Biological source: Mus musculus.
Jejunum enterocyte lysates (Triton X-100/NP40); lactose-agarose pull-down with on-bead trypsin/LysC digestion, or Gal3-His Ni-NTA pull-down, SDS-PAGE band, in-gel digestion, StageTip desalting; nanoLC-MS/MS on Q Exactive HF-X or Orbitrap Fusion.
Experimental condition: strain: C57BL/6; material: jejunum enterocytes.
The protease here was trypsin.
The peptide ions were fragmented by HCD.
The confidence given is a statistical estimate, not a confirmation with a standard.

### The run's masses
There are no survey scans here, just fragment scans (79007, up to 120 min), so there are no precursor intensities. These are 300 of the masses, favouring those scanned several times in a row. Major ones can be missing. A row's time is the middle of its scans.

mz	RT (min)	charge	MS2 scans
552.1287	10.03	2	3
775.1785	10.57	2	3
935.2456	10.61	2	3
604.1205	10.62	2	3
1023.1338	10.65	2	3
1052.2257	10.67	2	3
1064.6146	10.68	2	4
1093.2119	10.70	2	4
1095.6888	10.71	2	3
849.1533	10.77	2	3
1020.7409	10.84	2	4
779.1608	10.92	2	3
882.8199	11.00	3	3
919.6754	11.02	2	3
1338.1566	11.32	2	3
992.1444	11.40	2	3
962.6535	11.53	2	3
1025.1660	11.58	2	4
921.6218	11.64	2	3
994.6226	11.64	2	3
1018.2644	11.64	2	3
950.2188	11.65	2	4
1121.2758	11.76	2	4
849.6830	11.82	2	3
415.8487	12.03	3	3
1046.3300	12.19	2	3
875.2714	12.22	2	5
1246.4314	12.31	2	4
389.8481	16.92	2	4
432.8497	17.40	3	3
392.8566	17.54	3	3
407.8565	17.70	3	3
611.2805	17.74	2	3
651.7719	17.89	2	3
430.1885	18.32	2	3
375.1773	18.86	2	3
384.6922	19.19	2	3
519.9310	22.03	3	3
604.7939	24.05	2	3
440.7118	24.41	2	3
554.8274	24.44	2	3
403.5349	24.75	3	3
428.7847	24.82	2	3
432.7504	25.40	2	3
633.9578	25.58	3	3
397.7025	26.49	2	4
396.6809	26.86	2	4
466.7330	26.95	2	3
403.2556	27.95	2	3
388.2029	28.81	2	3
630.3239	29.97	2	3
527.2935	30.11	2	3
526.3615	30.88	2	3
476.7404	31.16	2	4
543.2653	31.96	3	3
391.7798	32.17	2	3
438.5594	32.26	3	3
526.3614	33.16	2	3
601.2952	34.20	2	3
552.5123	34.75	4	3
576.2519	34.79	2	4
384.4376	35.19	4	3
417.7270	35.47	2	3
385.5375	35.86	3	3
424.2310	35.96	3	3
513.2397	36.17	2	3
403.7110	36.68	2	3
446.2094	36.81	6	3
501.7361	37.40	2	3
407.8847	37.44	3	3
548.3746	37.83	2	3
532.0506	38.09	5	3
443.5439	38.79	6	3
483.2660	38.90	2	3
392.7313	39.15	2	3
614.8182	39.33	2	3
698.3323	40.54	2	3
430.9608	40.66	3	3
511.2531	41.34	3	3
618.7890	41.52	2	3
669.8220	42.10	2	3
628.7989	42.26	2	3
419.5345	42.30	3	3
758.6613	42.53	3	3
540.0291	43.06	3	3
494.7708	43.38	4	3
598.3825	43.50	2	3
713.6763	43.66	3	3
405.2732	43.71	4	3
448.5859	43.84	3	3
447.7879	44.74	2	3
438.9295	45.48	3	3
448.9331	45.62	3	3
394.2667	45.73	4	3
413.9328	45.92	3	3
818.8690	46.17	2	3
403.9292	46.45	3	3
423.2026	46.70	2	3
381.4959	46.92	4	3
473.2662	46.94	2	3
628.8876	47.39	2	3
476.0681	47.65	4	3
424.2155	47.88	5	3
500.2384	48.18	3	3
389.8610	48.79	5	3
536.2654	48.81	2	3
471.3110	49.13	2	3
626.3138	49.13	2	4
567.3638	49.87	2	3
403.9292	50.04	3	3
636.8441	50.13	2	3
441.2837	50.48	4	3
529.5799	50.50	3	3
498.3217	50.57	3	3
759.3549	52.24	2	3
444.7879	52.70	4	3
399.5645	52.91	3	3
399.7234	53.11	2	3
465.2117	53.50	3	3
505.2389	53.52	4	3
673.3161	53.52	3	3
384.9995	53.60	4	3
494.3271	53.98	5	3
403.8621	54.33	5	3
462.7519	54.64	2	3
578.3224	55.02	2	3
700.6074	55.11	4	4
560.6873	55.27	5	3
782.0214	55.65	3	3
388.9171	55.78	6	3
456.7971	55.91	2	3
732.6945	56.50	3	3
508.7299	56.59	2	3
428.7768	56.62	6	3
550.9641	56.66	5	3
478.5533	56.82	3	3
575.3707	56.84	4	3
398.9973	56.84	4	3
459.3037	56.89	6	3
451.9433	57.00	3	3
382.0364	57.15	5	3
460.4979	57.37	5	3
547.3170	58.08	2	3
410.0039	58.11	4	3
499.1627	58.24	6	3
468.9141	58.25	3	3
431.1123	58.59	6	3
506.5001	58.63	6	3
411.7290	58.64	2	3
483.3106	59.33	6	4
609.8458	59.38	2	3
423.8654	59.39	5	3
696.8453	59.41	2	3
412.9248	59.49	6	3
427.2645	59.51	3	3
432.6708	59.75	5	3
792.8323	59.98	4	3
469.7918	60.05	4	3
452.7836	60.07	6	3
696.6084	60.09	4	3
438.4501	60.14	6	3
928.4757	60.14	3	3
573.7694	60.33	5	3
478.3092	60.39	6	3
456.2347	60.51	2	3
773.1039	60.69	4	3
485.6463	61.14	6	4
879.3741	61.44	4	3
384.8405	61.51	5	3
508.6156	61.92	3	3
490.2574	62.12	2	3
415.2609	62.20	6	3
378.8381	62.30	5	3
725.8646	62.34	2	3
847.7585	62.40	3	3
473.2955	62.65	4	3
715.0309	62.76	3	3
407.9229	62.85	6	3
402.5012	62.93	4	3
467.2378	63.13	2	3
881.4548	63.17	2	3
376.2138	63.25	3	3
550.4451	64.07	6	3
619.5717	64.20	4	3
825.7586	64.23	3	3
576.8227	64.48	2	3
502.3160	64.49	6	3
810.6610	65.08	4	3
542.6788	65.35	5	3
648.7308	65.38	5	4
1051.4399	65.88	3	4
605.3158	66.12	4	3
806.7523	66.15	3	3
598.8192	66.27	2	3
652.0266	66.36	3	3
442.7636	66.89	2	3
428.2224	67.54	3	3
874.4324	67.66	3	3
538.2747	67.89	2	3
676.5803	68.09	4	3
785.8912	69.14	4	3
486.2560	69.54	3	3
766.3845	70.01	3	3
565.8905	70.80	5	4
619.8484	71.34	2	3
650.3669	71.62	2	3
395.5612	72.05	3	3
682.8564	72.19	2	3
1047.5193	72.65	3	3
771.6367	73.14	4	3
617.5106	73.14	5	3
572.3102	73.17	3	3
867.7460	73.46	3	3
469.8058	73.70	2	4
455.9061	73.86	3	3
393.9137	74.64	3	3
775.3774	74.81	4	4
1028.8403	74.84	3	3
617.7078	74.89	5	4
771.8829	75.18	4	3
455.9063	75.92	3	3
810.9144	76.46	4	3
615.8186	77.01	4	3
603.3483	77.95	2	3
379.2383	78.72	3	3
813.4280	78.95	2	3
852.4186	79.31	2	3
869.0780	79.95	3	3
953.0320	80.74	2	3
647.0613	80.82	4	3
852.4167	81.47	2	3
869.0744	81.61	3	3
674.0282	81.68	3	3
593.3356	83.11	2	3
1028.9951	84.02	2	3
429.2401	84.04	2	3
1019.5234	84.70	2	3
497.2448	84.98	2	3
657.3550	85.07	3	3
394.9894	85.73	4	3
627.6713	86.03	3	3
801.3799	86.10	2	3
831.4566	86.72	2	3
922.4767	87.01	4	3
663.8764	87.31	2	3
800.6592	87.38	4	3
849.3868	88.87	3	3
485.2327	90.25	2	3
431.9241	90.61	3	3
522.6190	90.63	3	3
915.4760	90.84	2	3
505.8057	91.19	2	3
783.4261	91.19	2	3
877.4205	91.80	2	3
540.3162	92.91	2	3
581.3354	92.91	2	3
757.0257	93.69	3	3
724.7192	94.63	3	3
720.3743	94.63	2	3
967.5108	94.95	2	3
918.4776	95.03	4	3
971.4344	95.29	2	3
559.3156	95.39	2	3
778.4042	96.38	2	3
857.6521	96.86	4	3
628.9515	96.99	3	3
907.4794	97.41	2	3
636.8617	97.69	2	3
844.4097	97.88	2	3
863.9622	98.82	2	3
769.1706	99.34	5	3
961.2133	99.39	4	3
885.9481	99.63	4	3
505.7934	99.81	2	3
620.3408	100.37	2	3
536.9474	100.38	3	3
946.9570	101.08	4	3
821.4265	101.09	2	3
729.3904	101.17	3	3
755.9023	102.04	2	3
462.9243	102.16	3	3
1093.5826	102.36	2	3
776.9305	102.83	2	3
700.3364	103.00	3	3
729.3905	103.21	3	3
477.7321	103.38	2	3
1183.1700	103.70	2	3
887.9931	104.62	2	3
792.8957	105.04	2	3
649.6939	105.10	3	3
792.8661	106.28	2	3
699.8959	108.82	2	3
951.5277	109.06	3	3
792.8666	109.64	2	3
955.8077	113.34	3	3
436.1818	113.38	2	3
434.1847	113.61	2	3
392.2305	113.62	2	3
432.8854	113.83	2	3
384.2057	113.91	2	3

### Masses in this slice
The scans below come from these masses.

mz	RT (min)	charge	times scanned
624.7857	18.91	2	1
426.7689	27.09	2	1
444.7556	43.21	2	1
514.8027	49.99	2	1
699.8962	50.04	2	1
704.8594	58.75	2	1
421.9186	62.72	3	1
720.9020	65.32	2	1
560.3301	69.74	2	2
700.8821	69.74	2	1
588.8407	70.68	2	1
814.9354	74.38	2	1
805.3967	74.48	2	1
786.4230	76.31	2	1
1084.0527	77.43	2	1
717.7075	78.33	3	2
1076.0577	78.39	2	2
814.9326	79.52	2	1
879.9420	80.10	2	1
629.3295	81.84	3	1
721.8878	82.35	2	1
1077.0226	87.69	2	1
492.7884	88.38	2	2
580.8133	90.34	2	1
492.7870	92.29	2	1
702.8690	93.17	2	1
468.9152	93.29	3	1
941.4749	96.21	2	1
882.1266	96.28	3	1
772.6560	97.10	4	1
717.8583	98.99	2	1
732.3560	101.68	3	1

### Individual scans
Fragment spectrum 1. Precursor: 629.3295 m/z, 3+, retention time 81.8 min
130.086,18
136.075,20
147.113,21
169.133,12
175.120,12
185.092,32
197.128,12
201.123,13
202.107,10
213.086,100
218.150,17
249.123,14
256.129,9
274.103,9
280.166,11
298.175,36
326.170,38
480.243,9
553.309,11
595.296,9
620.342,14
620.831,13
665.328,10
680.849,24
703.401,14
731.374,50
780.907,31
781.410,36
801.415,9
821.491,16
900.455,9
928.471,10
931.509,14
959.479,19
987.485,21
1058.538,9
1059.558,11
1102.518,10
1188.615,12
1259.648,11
Peak identities: 130.086 y1-NH3; 147.113 y1; 185.092 a2; 201.123 y2-NH3; 213.086 b2; 218.150 y2; 298.175 a3; 326.170 b3; 680.849 y12 2+; 703.401 y6; 731.374 y13 2+; 780.907 y14 2+; 781.410 y14 2+ iso1; 931.509 y8; 1059.558 y9; 1188.615 y10; 1259.648 y11
Peptide candidates:
1. (+26)-EGIVTTAEQDIKEDIAK	0.90

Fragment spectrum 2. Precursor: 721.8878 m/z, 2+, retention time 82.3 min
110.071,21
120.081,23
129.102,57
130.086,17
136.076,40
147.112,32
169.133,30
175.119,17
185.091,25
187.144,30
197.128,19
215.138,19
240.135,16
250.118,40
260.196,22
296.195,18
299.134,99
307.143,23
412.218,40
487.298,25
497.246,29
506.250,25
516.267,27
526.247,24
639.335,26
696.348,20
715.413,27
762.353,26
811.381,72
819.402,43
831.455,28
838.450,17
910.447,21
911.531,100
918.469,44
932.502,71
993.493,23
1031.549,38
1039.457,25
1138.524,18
Peak identities: 129.102 y1-H2O; 130.086 y1-NH3; 147.112 y1; 185.091 b2; 299.134 b3; 307.143 y2; 412.218 b4; 819.402 y7; 918.469 y8; 1031.549 y9
Peptide candidates:
1. (ac)-AANILVGENLVC(cam)K	0.85
2. another sequence or form	0.15

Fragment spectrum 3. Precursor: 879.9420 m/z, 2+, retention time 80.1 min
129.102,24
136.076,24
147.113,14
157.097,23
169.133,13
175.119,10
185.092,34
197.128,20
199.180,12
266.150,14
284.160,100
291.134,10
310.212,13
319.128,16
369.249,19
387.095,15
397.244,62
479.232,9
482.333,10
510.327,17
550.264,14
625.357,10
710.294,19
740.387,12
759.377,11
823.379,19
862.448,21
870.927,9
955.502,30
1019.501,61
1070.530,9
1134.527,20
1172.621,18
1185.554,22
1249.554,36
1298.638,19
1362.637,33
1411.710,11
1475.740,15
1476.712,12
Peak identities: 129.102 y1-H2O; 147.113 y1; 157.097 a2; 169.133 internal PV-CO; 185.092 b2; 197.128 internal PV; 266.150 b3-H2O; 284.160 b3; 310.212 internal PVL; 369.249 a4; 397.244 b4; 479.232 y4; 482.333 a5; 510.327 b5; 550.264 y5; 625.357 b6; 710.294 y6; 740.387 b7; 759.377 y7-CH4SO; 823.379 y7; 955.502 y9-CH4SO; 1019.501 y9; 1070.530 y10-CH4SO; 1134.527 y10; 1185.554 y11-CH4SO; 1249.554 y11; 1298.638 y12-CH4SO; 1362.637 y12
Peptide candidates:
1. SPVLLDDPVLC(cam)AM(ox)ANK	0.99

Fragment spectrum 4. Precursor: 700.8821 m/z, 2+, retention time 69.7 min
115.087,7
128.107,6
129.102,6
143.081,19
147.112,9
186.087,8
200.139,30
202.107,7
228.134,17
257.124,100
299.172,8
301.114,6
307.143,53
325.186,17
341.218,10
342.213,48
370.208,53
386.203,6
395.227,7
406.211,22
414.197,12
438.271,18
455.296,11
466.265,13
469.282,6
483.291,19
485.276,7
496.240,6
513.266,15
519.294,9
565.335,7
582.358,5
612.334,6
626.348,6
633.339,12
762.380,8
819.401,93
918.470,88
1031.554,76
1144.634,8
Relative to scan 2, this peptide measures about 42.01 Da lighter. Shared peaks include that scan's y1, y2, y7, y8 and y9. Shifted by that mass: that scan's b2 to 143.081, b3 to 257.124, b4 to 370.208.
Peak identities: 115.087 a2; 129.102 y1-H2O; 143.081 b2; 147.112 y1; 186.087 internal AN; 200.139 internal NI-CO; 228.134 internal NI; 257.124 b3; 299.172 internal ANI; 301.114 internal GEN; 307.143 y2; 341.218 internal NIL; 342.213 a4; 370.208 b4; 406.211 y3; 414.197 internal GENL; 455.296 a5; 466.265 b5-NH3; 483.291 b5; 519.294 y4; 565.335 b6-NH3; 582.358 b6; 633.339 y5; 762.380 y6; 819.401 y7; 918.470 y8; 1031.554 y9; 1144.634 y10
Peptide candidates:
1. AANILVGENLVC(cam)K	0.99

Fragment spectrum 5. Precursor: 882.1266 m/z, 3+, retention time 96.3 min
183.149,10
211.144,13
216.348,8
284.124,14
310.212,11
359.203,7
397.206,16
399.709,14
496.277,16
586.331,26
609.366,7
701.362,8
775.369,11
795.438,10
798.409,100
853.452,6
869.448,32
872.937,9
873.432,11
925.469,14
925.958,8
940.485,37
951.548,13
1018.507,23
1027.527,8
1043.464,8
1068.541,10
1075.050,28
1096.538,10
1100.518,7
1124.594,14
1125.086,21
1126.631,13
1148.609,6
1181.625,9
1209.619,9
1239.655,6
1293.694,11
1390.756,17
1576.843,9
Peak identities: 183.149 internal PL-CO; 211.144 internal PL; 284.124 b3; 310.212 internal PLV; 359.203 y3; 397.206 b4; 399.709 y8 2+; 496.277 b5; 586.331 y6; 609.366 b6; 701.362 y7; 795.438 b7; 798.409 y8; 869.448 y9; 925.469 y18 2+; 940.485 y10; 951.548 b8; 1018.507 y19 2+; 1068.541 y11; 1075.050 y20 2+; 1124.594 y21 2+; 1125.086 y21 2+ iso1; 1390.756 b13; 1576.843 b14
Peptide candidates:
1. DAPLVLWRPVGGEWQAAPDGAVSPR	0.99

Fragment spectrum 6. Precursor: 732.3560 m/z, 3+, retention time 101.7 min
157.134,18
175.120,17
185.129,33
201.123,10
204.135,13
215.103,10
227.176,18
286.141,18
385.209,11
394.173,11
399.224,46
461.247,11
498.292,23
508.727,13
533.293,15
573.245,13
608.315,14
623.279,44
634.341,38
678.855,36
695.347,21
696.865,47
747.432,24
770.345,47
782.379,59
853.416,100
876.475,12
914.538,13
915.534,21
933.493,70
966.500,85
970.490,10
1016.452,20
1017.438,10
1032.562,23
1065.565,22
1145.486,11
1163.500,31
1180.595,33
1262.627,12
Peak identities: 204.135 y2; 286.141 internal EVG; 399.224 internal VGEI; 508.727 b8-H2O 2+; 533.293 y5; 573.245 b9-H2O 2+; 623.279 b5; 634.341 y6; 747.432 y7; 770.345 b6; 876.475 y8; 933.493 y9; 1016.452 b8-H2O; 1017.438 b8-NH3; 1032.562 y10; 1145.486 b9-H2O; 1163.500 b9; 1262.627 y12
Peptide candidates:
1. (ac)-HTDVQFYTEVGEITTDLGK	0.50
2. another sequence or form	0.50

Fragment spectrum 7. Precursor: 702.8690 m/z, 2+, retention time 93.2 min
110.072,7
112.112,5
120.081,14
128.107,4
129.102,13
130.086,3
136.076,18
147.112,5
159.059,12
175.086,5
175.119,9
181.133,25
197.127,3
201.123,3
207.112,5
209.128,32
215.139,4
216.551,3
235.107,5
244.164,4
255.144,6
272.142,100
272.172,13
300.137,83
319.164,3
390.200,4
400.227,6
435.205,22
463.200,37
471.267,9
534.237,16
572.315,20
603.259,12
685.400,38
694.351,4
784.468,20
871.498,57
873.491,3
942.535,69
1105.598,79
Peak identities: 136.076 imm. Y; 159.059 a1; 175.119 y1; 197.127 internal LT-H2O; 207.112 internal YA-CO; 215.139 internal LT; 235.107 internal YA; 255.144 y2-NH3; 272.142 a2; 272.172 y2; 300.137 b2; 400.227 y3; 435.205 a3; 463.200 b3; 471.267 y4; 534.237 b4; 572.315 y5; 603.259 b5-H2O; 685.400 y6; 694.351 precursor-NH3 2+; 784.468 y7; 871.498 y8; 942.535 y9; 1105.598 y10
Peptide candidates:
1. (+26)-C(cam)LYASVLTAQPR	0.85
2. another sequence or form	0.15

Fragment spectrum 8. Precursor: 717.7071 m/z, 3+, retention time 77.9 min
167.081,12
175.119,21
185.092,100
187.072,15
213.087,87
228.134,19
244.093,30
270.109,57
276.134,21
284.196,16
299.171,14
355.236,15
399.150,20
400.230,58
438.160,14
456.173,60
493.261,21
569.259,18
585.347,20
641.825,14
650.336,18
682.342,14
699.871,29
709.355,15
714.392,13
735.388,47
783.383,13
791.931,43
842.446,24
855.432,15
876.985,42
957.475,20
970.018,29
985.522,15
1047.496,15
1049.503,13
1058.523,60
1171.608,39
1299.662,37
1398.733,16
Peak identities: 175.119 y1; 185.092 a2; 187.072 internal GE; 213.087 b2; 228.134 internal VQ; 244.093 internal DQ; 270.109 b3; 284.196 internal GLL; 299.171 internal AVQ; 355.236 internal GLLA; 399.150 b4; 400.230 y3; 438.160 b5-H2O; 456.173 b5; 569.259 b6; 585.347 y5; 641.825 y11-NH3 2+; 650.336 y11 2+; 682.342 b7; 699.871 y12 2+; 714.392 y6; 735.388 y13 2+; 791.931 y14 2+; 842.446 y7; 876.985 y16 2+; 957.475 y8; 970.018 y18 2+; 1058.523 y9; 1171.608 y10; 1299.662 y11; 1398.733 y12
Peptide candidates:
1. (+26)-DAGEGLLAVQITDQEGKPQR	0.90

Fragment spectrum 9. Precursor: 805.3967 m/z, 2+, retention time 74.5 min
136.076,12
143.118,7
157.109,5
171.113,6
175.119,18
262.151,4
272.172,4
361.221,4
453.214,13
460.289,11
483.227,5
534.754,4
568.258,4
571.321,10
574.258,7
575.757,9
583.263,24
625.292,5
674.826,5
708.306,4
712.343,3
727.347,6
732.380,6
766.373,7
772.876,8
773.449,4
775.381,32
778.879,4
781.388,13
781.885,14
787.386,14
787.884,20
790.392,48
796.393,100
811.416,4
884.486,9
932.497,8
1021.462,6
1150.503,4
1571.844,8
Peak identities: 143.118 internal GL-CO; 157.109 y1-H2O; 171.113 internal GL; 175.119 y1; 262.151 y2; 361.221 y3; 460.289 y4; 534.754 y9 2+; 571.321 y5-H2O; 583.263 y10-NH3 2+; 674.826 y12-H2O 2+; 712.343 y13 2+; 773.449 y7; 796.393 precursor-H2O 2+; 1021.462 b10; 1150.503 b11
Peptide candidates:
1. SVGLANQELAEVVSR + a calcium ion in place of two protons (+37.947 Da) (site open)	0.90

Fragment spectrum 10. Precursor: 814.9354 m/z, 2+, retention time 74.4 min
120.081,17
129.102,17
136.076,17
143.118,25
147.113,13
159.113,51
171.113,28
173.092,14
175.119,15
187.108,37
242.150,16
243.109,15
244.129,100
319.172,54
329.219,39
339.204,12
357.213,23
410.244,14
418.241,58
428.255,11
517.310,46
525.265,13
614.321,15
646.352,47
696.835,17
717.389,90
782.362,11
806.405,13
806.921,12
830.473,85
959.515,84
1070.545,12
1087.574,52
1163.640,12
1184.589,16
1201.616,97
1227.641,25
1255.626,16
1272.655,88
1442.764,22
Peak identities: no assignments
Peptide candidates: unidentified

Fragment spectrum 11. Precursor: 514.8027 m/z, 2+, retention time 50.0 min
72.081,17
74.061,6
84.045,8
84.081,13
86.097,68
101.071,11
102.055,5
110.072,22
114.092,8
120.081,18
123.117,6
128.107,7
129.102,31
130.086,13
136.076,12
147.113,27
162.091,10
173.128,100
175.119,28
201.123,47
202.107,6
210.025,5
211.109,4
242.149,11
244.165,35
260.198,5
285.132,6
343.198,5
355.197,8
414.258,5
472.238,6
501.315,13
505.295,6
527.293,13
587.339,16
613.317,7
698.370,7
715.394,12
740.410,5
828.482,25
Peak identities: 72.081 imm. V; 74.061 a1; 84.045 imm. E-H2O; 84.081 imm. K-NH3; 86.097 imm. L/I; 101.071 imm. Q; 102.055 imm. E; 129.102 y1-H2O; 130.086 y1-NH3; 147.113 y1; 173.128 a2; 201.123 b2; 242.149 internal IQ; 244.165 y2; 343.198 internal IQT; 355.197 y3-H2O; 472.238 internal QTLE; 587.339 y5; 698.370 y6-NH3; 715.394 y6; 828.482 y7
Peptide candidates:
1. TVIQTLEPK	0.99

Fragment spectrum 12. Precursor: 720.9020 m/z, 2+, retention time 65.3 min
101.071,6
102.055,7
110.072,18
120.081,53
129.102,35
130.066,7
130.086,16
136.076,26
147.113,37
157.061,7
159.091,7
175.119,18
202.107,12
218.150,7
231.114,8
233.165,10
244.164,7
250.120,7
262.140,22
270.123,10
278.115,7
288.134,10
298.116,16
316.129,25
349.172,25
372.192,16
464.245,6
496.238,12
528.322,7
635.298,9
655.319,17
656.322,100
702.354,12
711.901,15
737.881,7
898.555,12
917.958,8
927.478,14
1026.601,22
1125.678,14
Peak identities: 101.071 imm. Q; 102.055 a1; 129.102 y1-H2O; 130.086 y1-NH3; 147.113 y1; 159.091 imm. W; 218.150 y2; 288.134 a2; 298.116 b2-H2O; 316.129 b2; 528.322 y5; 711.901 precursor-H2O 2+; 898.555 y8; 1026.601 y9; 1125.678 y10
Peptide candidates:
1. (ac)-SWVQTLRPVNAK	0.85
2. another sequence or form	0.15

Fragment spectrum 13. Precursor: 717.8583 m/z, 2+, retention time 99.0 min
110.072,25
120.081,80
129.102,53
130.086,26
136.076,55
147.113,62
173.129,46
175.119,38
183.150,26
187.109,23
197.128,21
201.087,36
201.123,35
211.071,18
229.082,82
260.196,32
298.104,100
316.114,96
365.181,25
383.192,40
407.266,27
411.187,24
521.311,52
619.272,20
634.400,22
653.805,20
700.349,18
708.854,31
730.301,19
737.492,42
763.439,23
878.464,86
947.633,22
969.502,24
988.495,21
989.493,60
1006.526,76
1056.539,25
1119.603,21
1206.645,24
Peak identities: 120.081 imm. F; 129.102 y1-H2O; 130.086 y1-NH3; 147.113 y1; 173.129 internal SL-CO; 201.087 a2; 201.123 internal SL; 211.071 b2-H2O; 229.082 b2; 260.196 y2; 298.104 b3-H2O; 316.114 b3; 407.266 y3; 411.187 b4-H2O; 521.311 y4; 634.400 y5; 708.854 precursor-H2O 2+; 763.439 y6; 878.464 y7; 988.495 y8-H2O; 989.493 y8-NH3; 1006.526 y8; 1119.603 y9; 1206.645 y10
Peptide candidates:
1. (ac)-ADSLQDEINFLK	0.85
2. another sequence or form	0.15

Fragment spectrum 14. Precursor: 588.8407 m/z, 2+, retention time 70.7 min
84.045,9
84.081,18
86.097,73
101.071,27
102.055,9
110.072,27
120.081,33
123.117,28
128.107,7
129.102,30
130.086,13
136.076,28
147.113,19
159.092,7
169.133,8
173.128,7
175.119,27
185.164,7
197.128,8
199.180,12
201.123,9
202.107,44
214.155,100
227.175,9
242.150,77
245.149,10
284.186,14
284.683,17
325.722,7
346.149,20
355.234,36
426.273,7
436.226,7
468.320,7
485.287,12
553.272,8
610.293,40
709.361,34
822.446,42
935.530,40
Peak identities: 86.097 imm. L/I; 101.071 a1; 136.076 imm. Y; 175.119 y1; 199.180 internal LI-CO; 214.155 a2; 227.175 internal LI; 242.150 b2; 355.234 b3; 468.320 b4; 553.272 y5; 610.293 y6; 709.361 y7; 822.446 y8; 935.530 y9
Peptide candidates:
1. (cam)-ALILVGGYGTR	0.70
2. another sequence or form	0.30

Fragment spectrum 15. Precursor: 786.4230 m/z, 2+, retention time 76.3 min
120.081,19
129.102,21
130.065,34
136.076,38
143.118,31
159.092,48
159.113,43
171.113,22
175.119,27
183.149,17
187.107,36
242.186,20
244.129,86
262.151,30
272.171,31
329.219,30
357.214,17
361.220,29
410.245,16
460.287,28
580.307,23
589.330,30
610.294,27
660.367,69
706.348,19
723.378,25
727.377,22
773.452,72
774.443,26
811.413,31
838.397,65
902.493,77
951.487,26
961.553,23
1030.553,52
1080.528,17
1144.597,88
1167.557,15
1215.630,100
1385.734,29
Relative to scan 9, the neutral mass is about 37.95 Da lighter. Recurring here: scan 9's y1, y2, y3, y4 and y7.
Peak identities: 143.118 internal GL-CO; 159.113 a2; 171.113 internal GL; 175.119 y1; 187.107 b2; 244.129 b3; 262.151 y2; 329.219 a4; 357.214 b4; 361.220 y3; 460.287 y4; 589.330 y5; 660.367 y6; 773.452 y7; 902.493 y8; 1030.553 y9; 1144.597 y10; 1215.630 y11; 1385.734 y13
Peptide candidates:
1. SVGLANQELAEVVSR	0.99
Likely co-fragmented peptide: KPGM(ox)FFNPEESELDLTYGNR (3+, m/z 787.37): 610.294 y5; 723.378 y6; 838.397 b7; 951.487 y8; 1080.528 y9; 1167.557 y10

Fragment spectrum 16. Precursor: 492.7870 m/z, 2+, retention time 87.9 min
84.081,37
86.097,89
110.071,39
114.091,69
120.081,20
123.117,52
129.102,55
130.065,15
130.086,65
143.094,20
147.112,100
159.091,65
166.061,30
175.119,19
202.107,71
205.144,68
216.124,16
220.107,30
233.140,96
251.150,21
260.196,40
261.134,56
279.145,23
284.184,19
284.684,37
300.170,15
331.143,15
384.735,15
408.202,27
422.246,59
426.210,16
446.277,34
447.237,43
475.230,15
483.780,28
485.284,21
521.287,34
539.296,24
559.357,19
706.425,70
Peak identities: 84.081 imm. K-NH3; 86.097 imm. L/I; 110.071 imm. H; 114.091 a1; 120.081 imm. F; 129.102 y1-H2O; 130.086 y1-NH3; 147.112 y1; 159.091 imm. W; 251.150 a2; 260.196 y2; 261.134 b2-H2O; 279.145 b2; 300.170 internal LW; 408.202 b3-H2O; 422.246 y6 2+; 426.210 b3; 446.277 y3; 447.237 internal FLW; 483.780 precursor-H2O 2+; 521.287 b4-H2O; 539.296 b4; 559.357 y4; 706.425 y5
Peptide candidates:
1. (ac)-VHFLWIK	0.85
2. another sequence or form	0.15

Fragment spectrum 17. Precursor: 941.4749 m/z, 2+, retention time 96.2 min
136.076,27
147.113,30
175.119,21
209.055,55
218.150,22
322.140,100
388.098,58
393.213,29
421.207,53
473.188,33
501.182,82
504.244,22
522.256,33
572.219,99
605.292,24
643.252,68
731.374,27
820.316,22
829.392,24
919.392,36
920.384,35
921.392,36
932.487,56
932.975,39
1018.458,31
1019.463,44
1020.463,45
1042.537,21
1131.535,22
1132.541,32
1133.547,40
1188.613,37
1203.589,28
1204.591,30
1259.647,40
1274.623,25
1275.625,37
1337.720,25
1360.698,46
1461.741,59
Relative to scan 1, this peptide measures about 4.03 Da lighter. Recurring here: that scan's y1, y2, y10, y11 and y13 2+. Shifted by that mass: scan 1's b2 to 209.055, b3 to 322.140.
Peak identities: 147.113 y1; 209.055 b2; 218.150 y2; 322.140 b3; 393.213 a4; 421.207 b4; 504.244 b5-H2O; 522.256 b5; 605.292 b6-H2O; 731.374 y13 2+; 932.487 precursor-H2O 2+; 932.975 precursor-NH3 2+; 1042.537 y9-NH3; 1188.613 y10; 1259.647 y11; 1360.698 y12; 1461.741 y13
Peptide candidates:
1. EGIVTTAEQDIKEDIAK + a sodium ion in place of a proton (+21.982 Da) (site open)	0.90

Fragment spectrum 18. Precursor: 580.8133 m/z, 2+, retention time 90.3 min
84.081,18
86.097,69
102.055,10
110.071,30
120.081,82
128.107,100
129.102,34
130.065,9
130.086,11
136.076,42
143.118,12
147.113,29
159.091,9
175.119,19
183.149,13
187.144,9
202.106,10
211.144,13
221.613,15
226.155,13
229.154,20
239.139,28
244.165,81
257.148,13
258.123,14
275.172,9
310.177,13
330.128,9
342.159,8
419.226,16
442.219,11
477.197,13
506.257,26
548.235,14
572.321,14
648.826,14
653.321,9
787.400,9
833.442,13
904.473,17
Peak identities: 84.081 imm. K-NH3; 86.097 imm. L/I; 102.055 imm. E; 120.081 imm. F; 128.107 a1; 129.102 y1-H2O; 130.086 y1-NH3; 147.113 y1; 183.149 internal IP-CO; 211.144 internal IP; 226.155 y2-H2O; 229.154 a2; 239.139 b2-H2O; 244.165 y2; 257.148 b2; 310.177 b3-H2O; 330.128 internal EEA; 477.197 internal AFEE; 833.442 y7; 904.473 y8
Peptide candidates:
1. (ac)-LTAFEEAIPK	0.35
2. another sequence or form	0.65

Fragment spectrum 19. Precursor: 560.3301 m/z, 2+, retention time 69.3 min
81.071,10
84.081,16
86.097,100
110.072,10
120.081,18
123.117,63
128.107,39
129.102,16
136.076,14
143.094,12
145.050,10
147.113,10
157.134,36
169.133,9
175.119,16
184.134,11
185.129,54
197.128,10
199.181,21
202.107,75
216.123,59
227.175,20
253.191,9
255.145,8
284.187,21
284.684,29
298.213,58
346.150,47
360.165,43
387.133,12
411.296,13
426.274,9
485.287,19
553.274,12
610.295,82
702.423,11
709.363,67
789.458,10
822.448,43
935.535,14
Peak identities: 86.097 imm. L/I; 136.076 imm. Y; 157.134 a2; 175.119 y1; 185.129 b2; 199.181 internal LI-CO; 227.175 internal LI; 298.213 b3; 411.296 b4; 553.274 y5; 610.295 y6; 709.363 y7; 822.448 y8; 935.535 y9
Peptide candidates:
1. ALILVGGYGTR	0.99

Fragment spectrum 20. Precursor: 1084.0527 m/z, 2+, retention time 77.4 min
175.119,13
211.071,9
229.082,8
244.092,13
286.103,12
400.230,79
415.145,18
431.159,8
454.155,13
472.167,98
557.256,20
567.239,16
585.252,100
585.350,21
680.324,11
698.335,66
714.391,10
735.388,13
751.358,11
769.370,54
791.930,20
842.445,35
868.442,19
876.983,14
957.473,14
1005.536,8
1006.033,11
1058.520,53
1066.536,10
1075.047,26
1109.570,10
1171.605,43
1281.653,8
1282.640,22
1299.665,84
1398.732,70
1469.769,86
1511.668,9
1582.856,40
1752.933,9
Relative to scan 8, the neutral mass is about 15.99 Da heavier. The peaks in common include scan 8's y8, y9, y10, y11, y12, y13 2+, y14 2+ and y16 2+. Moved by the same mass: scan 8's b2 to 229.082, b3 to 286.103, b4 to 415.145, b5 to 472.167, b6 to 585.252.
Peak identities: 175.119 y1; 211.071 b2-H2O; 229.082 b2; 244.092 internal DQ; 286.103 b3; 400.230 y3; 415.145 b4; 454.155 b5-H2O; 472.167 b5; 557.256 a6; 567.239 b6-H2O; 585.252 b6; 585.350 y5; 680.324 b7-H2O; 698.335 b7; 714.391 y6; 735.388 y13 2+; 751.358 b8-H2O; 769.370 b8; 791.930 y14 2+; 842.445 y7; 868.442 b9; 876.983 y16 2+; 957.473 y8; 1005.536 y19 2+; 1006.033 y19 2+ iso1; 1058.520 y9; 1075.047 precursor-H2O 2+; 1171.605 y10; 1281.653 y11-H2O; 1282.640 y11-NH3; 1299.665 y11; 1398.732 y12; 1469.769 y13; 1582.856 y14
Peptide candidates:
1. (ac)-DAGEGLLAVQITDQEGKPQR	0.70
2. another sequence or form	0.30

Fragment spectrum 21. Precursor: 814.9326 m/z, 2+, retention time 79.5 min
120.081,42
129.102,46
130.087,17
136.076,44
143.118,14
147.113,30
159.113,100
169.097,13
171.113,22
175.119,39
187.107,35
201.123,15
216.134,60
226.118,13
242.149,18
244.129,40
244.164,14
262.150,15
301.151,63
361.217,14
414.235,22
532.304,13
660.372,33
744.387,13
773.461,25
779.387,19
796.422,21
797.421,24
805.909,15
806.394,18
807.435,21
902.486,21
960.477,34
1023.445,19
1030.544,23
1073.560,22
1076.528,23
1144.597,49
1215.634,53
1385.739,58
Against scan 15, this peptide measures about 57.02 Da heavier. The peaks in common include that scan's y2, y3, y6, y8, y9, y10, y11 and y13. Moved by the same mass: scan 15's b2 to 244.129, b3 to 301.151, b4 to 414.235.
Peak identities: 143.118 internal GL-CO; 159.113 internal VS-CO; 169.097 internal VS-H2O; 171.113 internal GL; 175.119 y1; 187.107 internal VS; 216.134 a2; 226.118 b2-H2O; 242.149 internal GLA; 244.129 b2; 262.150 y2; 301.151 b3; 361.217 y3; 414.235 b4; 660.372 y6; 902.486 y8; 1030.544 y9; 1144.597 y10; 1215.634 y11; 1385.739 y13
Peptide candidates:
1. (cam)-SVGLANQELAEVVSR	0.60
2. another sequence or form	0.40

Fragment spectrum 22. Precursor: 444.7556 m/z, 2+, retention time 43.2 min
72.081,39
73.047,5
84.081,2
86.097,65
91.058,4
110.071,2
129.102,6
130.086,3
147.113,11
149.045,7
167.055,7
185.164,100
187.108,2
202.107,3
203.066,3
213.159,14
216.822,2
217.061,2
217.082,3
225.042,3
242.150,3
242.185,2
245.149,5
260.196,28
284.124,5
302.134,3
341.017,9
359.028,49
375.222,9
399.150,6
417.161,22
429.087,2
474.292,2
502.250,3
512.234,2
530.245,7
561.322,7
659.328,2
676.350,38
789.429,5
Peak identities: 72.081 imm. V; 84.081 imm. K-NH3; 86.097 imm. L/I; 129.102 y1-H2O; 130.086 y1-NH3; 147.113 y1; 185.164 a2; 187.108 internal SV; 203.066 internal N(deam)S; 213.159 b2; 242.185 y2-H2O; 260.196 y2; 284.124 internal N(deam)SV-H2O; 302.134 internal N(deam)SV; 375.222 y3; 417.161 internal N(deam)SVD; 474.292 y4; 561.322 y5; 659.328 y6-NH3; 676.350 y6; 789.429 y7
Peptide candidates:
1. VIN(deam)SVDIK	0.99

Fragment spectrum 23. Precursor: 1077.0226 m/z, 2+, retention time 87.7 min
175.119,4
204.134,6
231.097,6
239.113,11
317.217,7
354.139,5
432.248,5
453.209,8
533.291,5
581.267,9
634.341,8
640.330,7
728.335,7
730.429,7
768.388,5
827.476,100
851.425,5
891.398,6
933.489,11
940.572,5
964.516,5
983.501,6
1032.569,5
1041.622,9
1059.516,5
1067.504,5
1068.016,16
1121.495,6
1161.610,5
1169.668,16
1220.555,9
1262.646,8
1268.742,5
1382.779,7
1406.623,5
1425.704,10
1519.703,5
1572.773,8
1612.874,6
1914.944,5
Peak identities: 204.134 y2; 239.113 b2; 317.217 y3; 354.139 b3; 432.248 y4; 453.209 b4; 533.291 y5; 581.267 b5; 634.341 y6; 728.335 b6; 891.398 b7; 933.489 y9; 1068.016 precursor-H2O 2+; 1121.495 b9; 1161.610 y11; 1220.555 b10; 1262.646 y12; 1406.623 b12; 1425.704 y13; 1519.703 b13; 1572.773 y14; 1914.944 y17
Peptide candidates:
1. HTDVQFYTEVGEITTDLGK	0.99
Likely co-fragmented peptide: TELPVTENVQTIPPPYVVR (2+, m/z 1076.59): 175.119 y1; 231.097 b2; 827.476 y7; 983.501 b9; 1169.668 y10; 1268.742 y11; 1382.779 y12; 1612.874 y14

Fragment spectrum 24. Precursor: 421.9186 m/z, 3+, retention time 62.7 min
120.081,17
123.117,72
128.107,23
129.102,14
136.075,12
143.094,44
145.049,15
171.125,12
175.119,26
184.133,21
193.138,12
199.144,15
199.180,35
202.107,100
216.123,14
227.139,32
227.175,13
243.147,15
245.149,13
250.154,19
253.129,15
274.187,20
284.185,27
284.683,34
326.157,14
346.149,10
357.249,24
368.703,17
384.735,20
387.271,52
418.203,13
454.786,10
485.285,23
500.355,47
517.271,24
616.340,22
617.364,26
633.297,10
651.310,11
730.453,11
Peak identities: 175.119 y1; 274.187 y2; 326.157 b5 2+; 387.271 y3; 500.355 y4; 633.297 b5-H2O; 651.310 b5
Peptide candidates:
1. (ac)-HKDIDILIVR	0.65
2. another sequence or form	0.35

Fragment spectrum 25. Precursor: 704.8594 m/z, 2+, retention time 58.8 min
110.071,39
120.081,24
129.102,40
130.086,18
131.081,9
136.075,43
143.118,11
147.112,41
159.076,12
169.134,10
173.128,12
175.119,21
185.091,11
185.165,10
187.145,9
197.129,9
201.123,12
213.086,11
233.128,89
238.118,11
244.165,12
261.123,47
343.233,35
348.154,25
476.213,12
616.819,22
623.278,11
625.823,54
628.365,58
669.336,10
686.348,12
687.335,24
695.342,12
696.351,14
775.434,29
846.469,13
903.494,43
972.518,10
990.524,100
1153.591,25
Peak identities: 120.081 imm. F; 129.102 y1-H2O; 130.086 y1-NH3; 131.081 a2; 136.075 imm. Y; 147.112 y1; 159.076 b2; 169.134 internal PV-CO; 185.091 internal SP; 197.129 internal PV; 233.128 internal PY-CO; 238.118 b3-H2O; 261.123 internal PY; 343.233 y3; 348.154 internal SPY; 476.213 internal PYSGA; 616.819 y12-H2O 2+; 623.278 internal PYSGAF; 625.823 y12 2+; 628.365 y6; 669.336 y13 2+; 696.351 precursor-NH3 2+; 775.434 y7; 846.469 y8; 903.494 y9; 972.518 y10-H2O; 990.524 y10; 1153.591 y11
Peptide candidates:
1. ASPYSGAFPSTPVK	0.99

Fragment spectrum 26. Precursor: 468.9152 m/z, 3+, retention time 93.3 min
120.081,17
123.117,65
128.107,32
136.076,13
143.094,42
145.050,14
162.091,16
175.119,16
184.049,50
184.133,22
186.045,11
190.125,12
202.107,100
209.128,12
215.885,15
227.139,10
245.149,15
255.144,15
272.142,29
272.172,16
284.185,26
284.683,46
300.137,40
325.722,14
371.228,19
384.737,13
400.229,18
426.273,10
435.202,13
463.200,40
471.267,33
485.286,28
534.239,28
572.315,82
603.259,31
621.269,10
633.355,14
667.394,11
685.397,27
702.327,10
The same neutral mass as scan 7, in a different charge state and at about the same time. Recurring here: that scan's b3, b4, y1, y2, y3, y4, y5 and y6.
Peak identities: 136.076 imm. Y; 175.119 y1; 255.144 y2-NH3; 272.142 a2; 272.172 y2; 300.137 b2; 371.228 internal ASVL; 400.229 y3; 435.202 a3; 463.200 b3; 471.267 y4; 534.239 b4; 572.315 y5; 603.259 b5-H2O; 621.269 b5; 667.394 y6-H2O; 685.397 y6; 702.327 b6-H2O
Peptide candidates:
1. (+26)-C(cam)LYASVLTAQPR	0.90

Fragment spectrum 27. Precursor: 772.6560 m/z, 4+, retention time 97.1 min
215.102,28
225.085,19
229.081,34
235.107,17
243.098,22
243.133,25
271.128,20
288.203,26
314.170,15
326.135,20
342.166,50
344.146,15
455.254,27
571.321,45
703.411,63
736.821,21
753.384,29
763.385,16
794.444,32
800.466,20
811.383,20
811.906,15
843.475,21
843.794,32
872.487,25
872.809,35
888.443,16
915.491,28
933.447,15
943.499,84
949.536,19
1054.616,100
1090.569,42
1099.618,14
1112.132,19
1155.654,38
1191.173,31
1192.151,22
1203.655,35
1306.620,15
Peak identities: 215.102 a2; 225.085 b2-H2O; 235.107 internal SF; 243.098 b2; 243.133 internal EI; 288.203 y2; 326.135 b3-H2O; 344.146 b3; 571.321 y5; 703.411 y19 3+; 794.444 y22 3+; 800.466 y7; 843.475 y23 3+; 872.487 y24 3+; 915.491 y8; 949.536 y17 2+; 1054.616 y19 2+; 1099.618 y10; 1112.132 y20 2+; 1155.654 y21 2+; 1191.173 y22 2+
Peptide candidates:
1. (ac)-EATESFASDPILYRPVAVALDTKGPEIR	0.85
2. another sequence or form	0.15

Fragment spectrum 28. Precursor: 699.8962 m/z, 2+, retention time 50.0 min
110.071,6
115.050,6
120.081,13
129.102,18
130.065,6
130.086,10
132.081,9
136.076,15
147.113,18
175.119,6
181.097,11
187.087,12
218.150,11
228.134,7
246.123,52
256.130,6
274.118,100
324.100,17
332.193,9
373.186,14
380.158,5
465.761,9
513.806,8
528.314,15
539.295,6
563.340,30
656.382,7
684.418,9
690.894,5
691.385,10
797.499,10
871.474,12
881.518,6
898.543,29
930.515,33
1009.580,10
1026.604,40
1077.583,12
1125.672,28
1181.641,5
Compared with scan 12, this peptide measures about 42.01 Da lighter. Recurring here: scan 12's y1, y2, y5, y8, y9 and y10. Moved by the same mass: scan 12's b2 to 274.118.
Peak identities: 129.102 y1-H2O; 130.086 y1-NH3; 147.113 y1; 218.150 y2; 228.134 internal VQ; 246.123 a2; 274.118 b2; 332.193 y3; 373.186 b3; 513.806 y9 2+; 528.314 y5; 563.340 y10 2+; 656.382 y11 2+; 684.418 y6; 690.894 precursor-H2O 2+; 691.385 precursor-NH3 2+; 797.499 y7; 871.474 b7; 881.518 y8-NH3; 898.543 y8; 1009.580 y9-NH3; 1026.604 y9; 1125.672 y10; 1181.641 b10
Peptide candidates:
1. SWVQTLRPVNAK	0.99

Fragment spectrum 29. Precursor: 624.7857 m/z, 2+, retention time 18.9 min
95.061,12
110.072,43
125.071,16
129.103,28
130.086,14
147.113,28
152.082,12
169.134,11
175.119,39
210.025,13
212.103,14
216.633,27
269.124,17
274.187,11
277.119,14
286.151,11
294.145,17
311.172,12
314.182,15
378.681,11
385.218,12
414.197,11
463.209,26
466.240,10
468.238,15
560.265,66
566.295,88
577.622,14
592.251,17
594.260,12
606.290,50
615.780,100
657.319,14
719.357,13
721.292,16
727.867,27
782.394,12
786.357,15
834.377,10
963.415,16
Peak identities: 175.119 y1; 269.124 b2-NH3; 286.151 b2; 463.209 y3; 560.265 y8 2+; 592.251 y4; 615.780 precursor-H2O 2+; 657.319 b5; 721.292 y5; 786.357 b6; 834.377 y6; 963.415 y7
Peptide candidates:
1. ERELEEC(cam)QR	0.99

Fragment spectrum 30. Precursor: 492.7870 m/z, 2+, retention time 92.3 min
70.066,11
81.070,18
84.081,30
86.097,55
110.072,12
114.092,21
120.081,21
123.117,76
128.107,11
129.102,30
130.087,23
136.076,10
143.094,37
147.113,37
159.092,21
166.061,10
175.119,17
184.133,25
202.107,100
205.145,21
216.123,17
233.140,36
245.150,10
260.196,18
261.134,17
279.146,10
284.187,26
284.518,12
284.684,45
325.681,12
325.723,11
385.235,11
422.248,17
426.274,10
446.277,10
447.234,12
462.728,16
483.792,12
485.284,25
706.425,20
Same precursor as scan 16, but 4 min later. Shared peaks include that scan's b2, y1, y2, y3, y5 and y6 2+.
Peak identities: 84.081 imm. K-NH3; 86.097 imm. L/I; 110.072 imm. H; 114.092 a1; 120.081 imm. F; 129.102 y1-H2O; 130.087 y1-NH3; 147.113 y1; 159.092 imm. W; 260.196 y2; 261.134 b2-H2O; 279.146 b2; 422.248 y6 2+; 446.277 y3; 706.425 y5
Peptide candidates:
1. (ac)-VHFLWIK	0.90

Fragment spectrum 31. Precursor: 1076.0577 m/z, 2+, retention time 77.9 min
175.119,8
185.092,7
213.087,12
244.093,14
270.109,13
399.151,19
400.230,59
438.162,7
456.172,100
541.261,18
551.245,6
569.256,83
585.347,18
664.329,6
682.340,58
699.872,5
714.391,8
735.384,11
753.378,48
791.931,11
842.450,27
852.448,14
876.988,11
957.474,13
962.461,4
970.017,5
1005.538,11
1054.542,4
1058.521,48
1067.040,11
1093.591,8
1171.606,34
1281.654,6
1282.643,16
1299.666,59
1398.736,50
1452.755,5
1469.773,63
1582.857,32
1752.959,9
The same neutral mass as scan 8, in a different charge state and at about the same time. The peaks in common include that scan's y10, y11, y12, y12 2+, y13 2+, y14 2+, y16 2+ and y18 2+.
Peak identities: 175.119 y1; 185.092 a2; 213.087 b2; 244.093 internal DQ; 270.109 b3; 399.151 b4; 400.230 y3; 438.162 b5-H2O; 456.172 b5; 541.261 a6; 551.245 b6-H2O; 569.256 b6; 585.347 y5; 664.329 b7-H2O; 682.340 b7; 699.872 y12 2+; 714.391 y6; 735.384 y13 2+; 753.378 b8; 791.931 y14 2+; 842.450 y7; 852.448 b9; 876.988 y16 2+; 957.474 y8; 970.017 y18 2+; 1005.538 y19 2+; 1058.521 y9; 1093.591 b11; 1171.606 y10; 1281.654 y11-H2O; 1282.643 y11-NH3; 1299.666 y11; 1398.736 y12; 1452.755 y13-NH3; 1469.773 y13; 1582.857 y14; 1752.959 y16
Peptide candidates:
1. (+26)-DAGEGLLAVQITDQEGKPQR	0.85
2. another sequence or form	0.15

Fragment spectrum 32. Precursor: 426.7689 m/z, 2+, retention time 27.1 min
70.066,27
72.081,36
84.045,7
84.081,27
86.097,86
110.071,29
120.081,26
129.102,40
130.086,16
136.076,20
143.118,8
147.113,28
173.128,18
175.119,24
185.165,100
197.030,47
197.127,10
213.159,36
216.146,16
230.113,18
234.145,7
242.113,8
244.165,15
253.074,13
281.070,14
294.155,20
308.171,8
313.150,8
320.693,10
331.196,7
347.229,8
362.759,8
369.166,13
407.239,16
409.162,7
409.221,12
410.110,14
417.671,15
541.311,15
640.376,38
Peak identities: 72.081 imm. V; 84.081 imm. K-NH3; 86.097 imm. L/I; 110.071 imm. H; 129.102 y1-H2O; 130.086 y1-NH3; 147.113 y1; 185.165 a2; 213.159 b2; 234.145 y2; 294.155 internal VGH; 308.171 internal GHL; 320.693 y6 2+; 347.229 y3; 407.239 internal VGHL; 541.311 y5; 640.376 y6
Peptide candidates:
1. LVVGHLSK	0.99

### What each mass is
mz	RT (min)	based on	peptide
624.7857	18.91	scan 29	ERELEEC(cam)QR
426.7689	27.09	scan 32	LVVGHLSK
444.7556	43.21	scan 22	VIN(deam)SVDIK
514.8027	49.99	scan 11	TVIQTLEPK
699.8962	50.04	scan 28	SWVQTLRPVNAK
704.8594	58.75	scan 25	ASPYSGAFPSTPVK
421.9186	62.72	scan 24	(ac)-HKDIDILIVR (uncertain)
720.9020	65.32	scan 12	(ac)-SWVQTLRPVNAK
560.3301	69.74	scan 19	ALILVGGYGTR
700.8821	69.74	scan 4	AANILVGENLVC(cam)K
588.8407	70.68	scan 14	(cam)-ALILVGGYGTR (uncertain)
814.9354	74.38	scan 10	unknown
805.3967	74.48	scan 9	SVGLANQELAEVVSR and a calcium ion in place of two protons (+37.947 Da), position not fixed by the fragments
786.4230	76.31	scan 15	SVGLANQELAEVVSR
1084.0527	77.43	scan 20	(ac)-DAGEGLLAVQITDQEGKPQR (uncertain)
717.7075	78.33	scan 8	(+26)-DAGEGLLAVQITDQEGKPQR
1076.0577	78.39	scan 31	(+26)-DAGEGLLAVQITDQEGKPQR
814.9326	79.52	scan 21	(cam)-SVGLANQELAEVVSR (uncertain)
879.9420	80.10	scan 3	SPVLLDDPVLC(cam)AM(ox)ANK
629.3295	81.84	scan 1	(+26)-EGIVTTAEQDIKEDIAK
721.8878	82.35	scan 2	(ac)-AANILVGENLVC(cam)K
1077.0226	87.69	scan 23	HTDVQFYTEVGEITTDLGK
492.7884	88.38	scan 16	(ac)-VHFLWIK
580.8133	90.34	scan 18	(ac)-LTAFEEAIPK (only a guess)
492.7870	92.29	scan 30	(ac)-VHFLWIK
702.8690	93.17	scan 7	(+26)-C(cam)LYASVLTAQPR
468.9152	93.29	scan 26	(+26)-C(cam)LYASVLTAQPR
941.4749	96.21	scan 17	EGIVTTAEQDIKEDIAK and a sodium ion in place of a proton (+21.982 Da), position not fixed by the fragments
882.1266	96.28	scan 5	DAPLVLWRPVGGEWQAAPDGAVSPR
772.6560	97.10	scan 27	(ac)-EATESFASDPILYRPVAVALDTKGPEIR
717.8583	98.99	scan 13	(ac)-ADSLQDEINFLK
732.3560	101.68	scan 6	(ac)-HTDVQFYTEVGEITTDLGK (only a guess)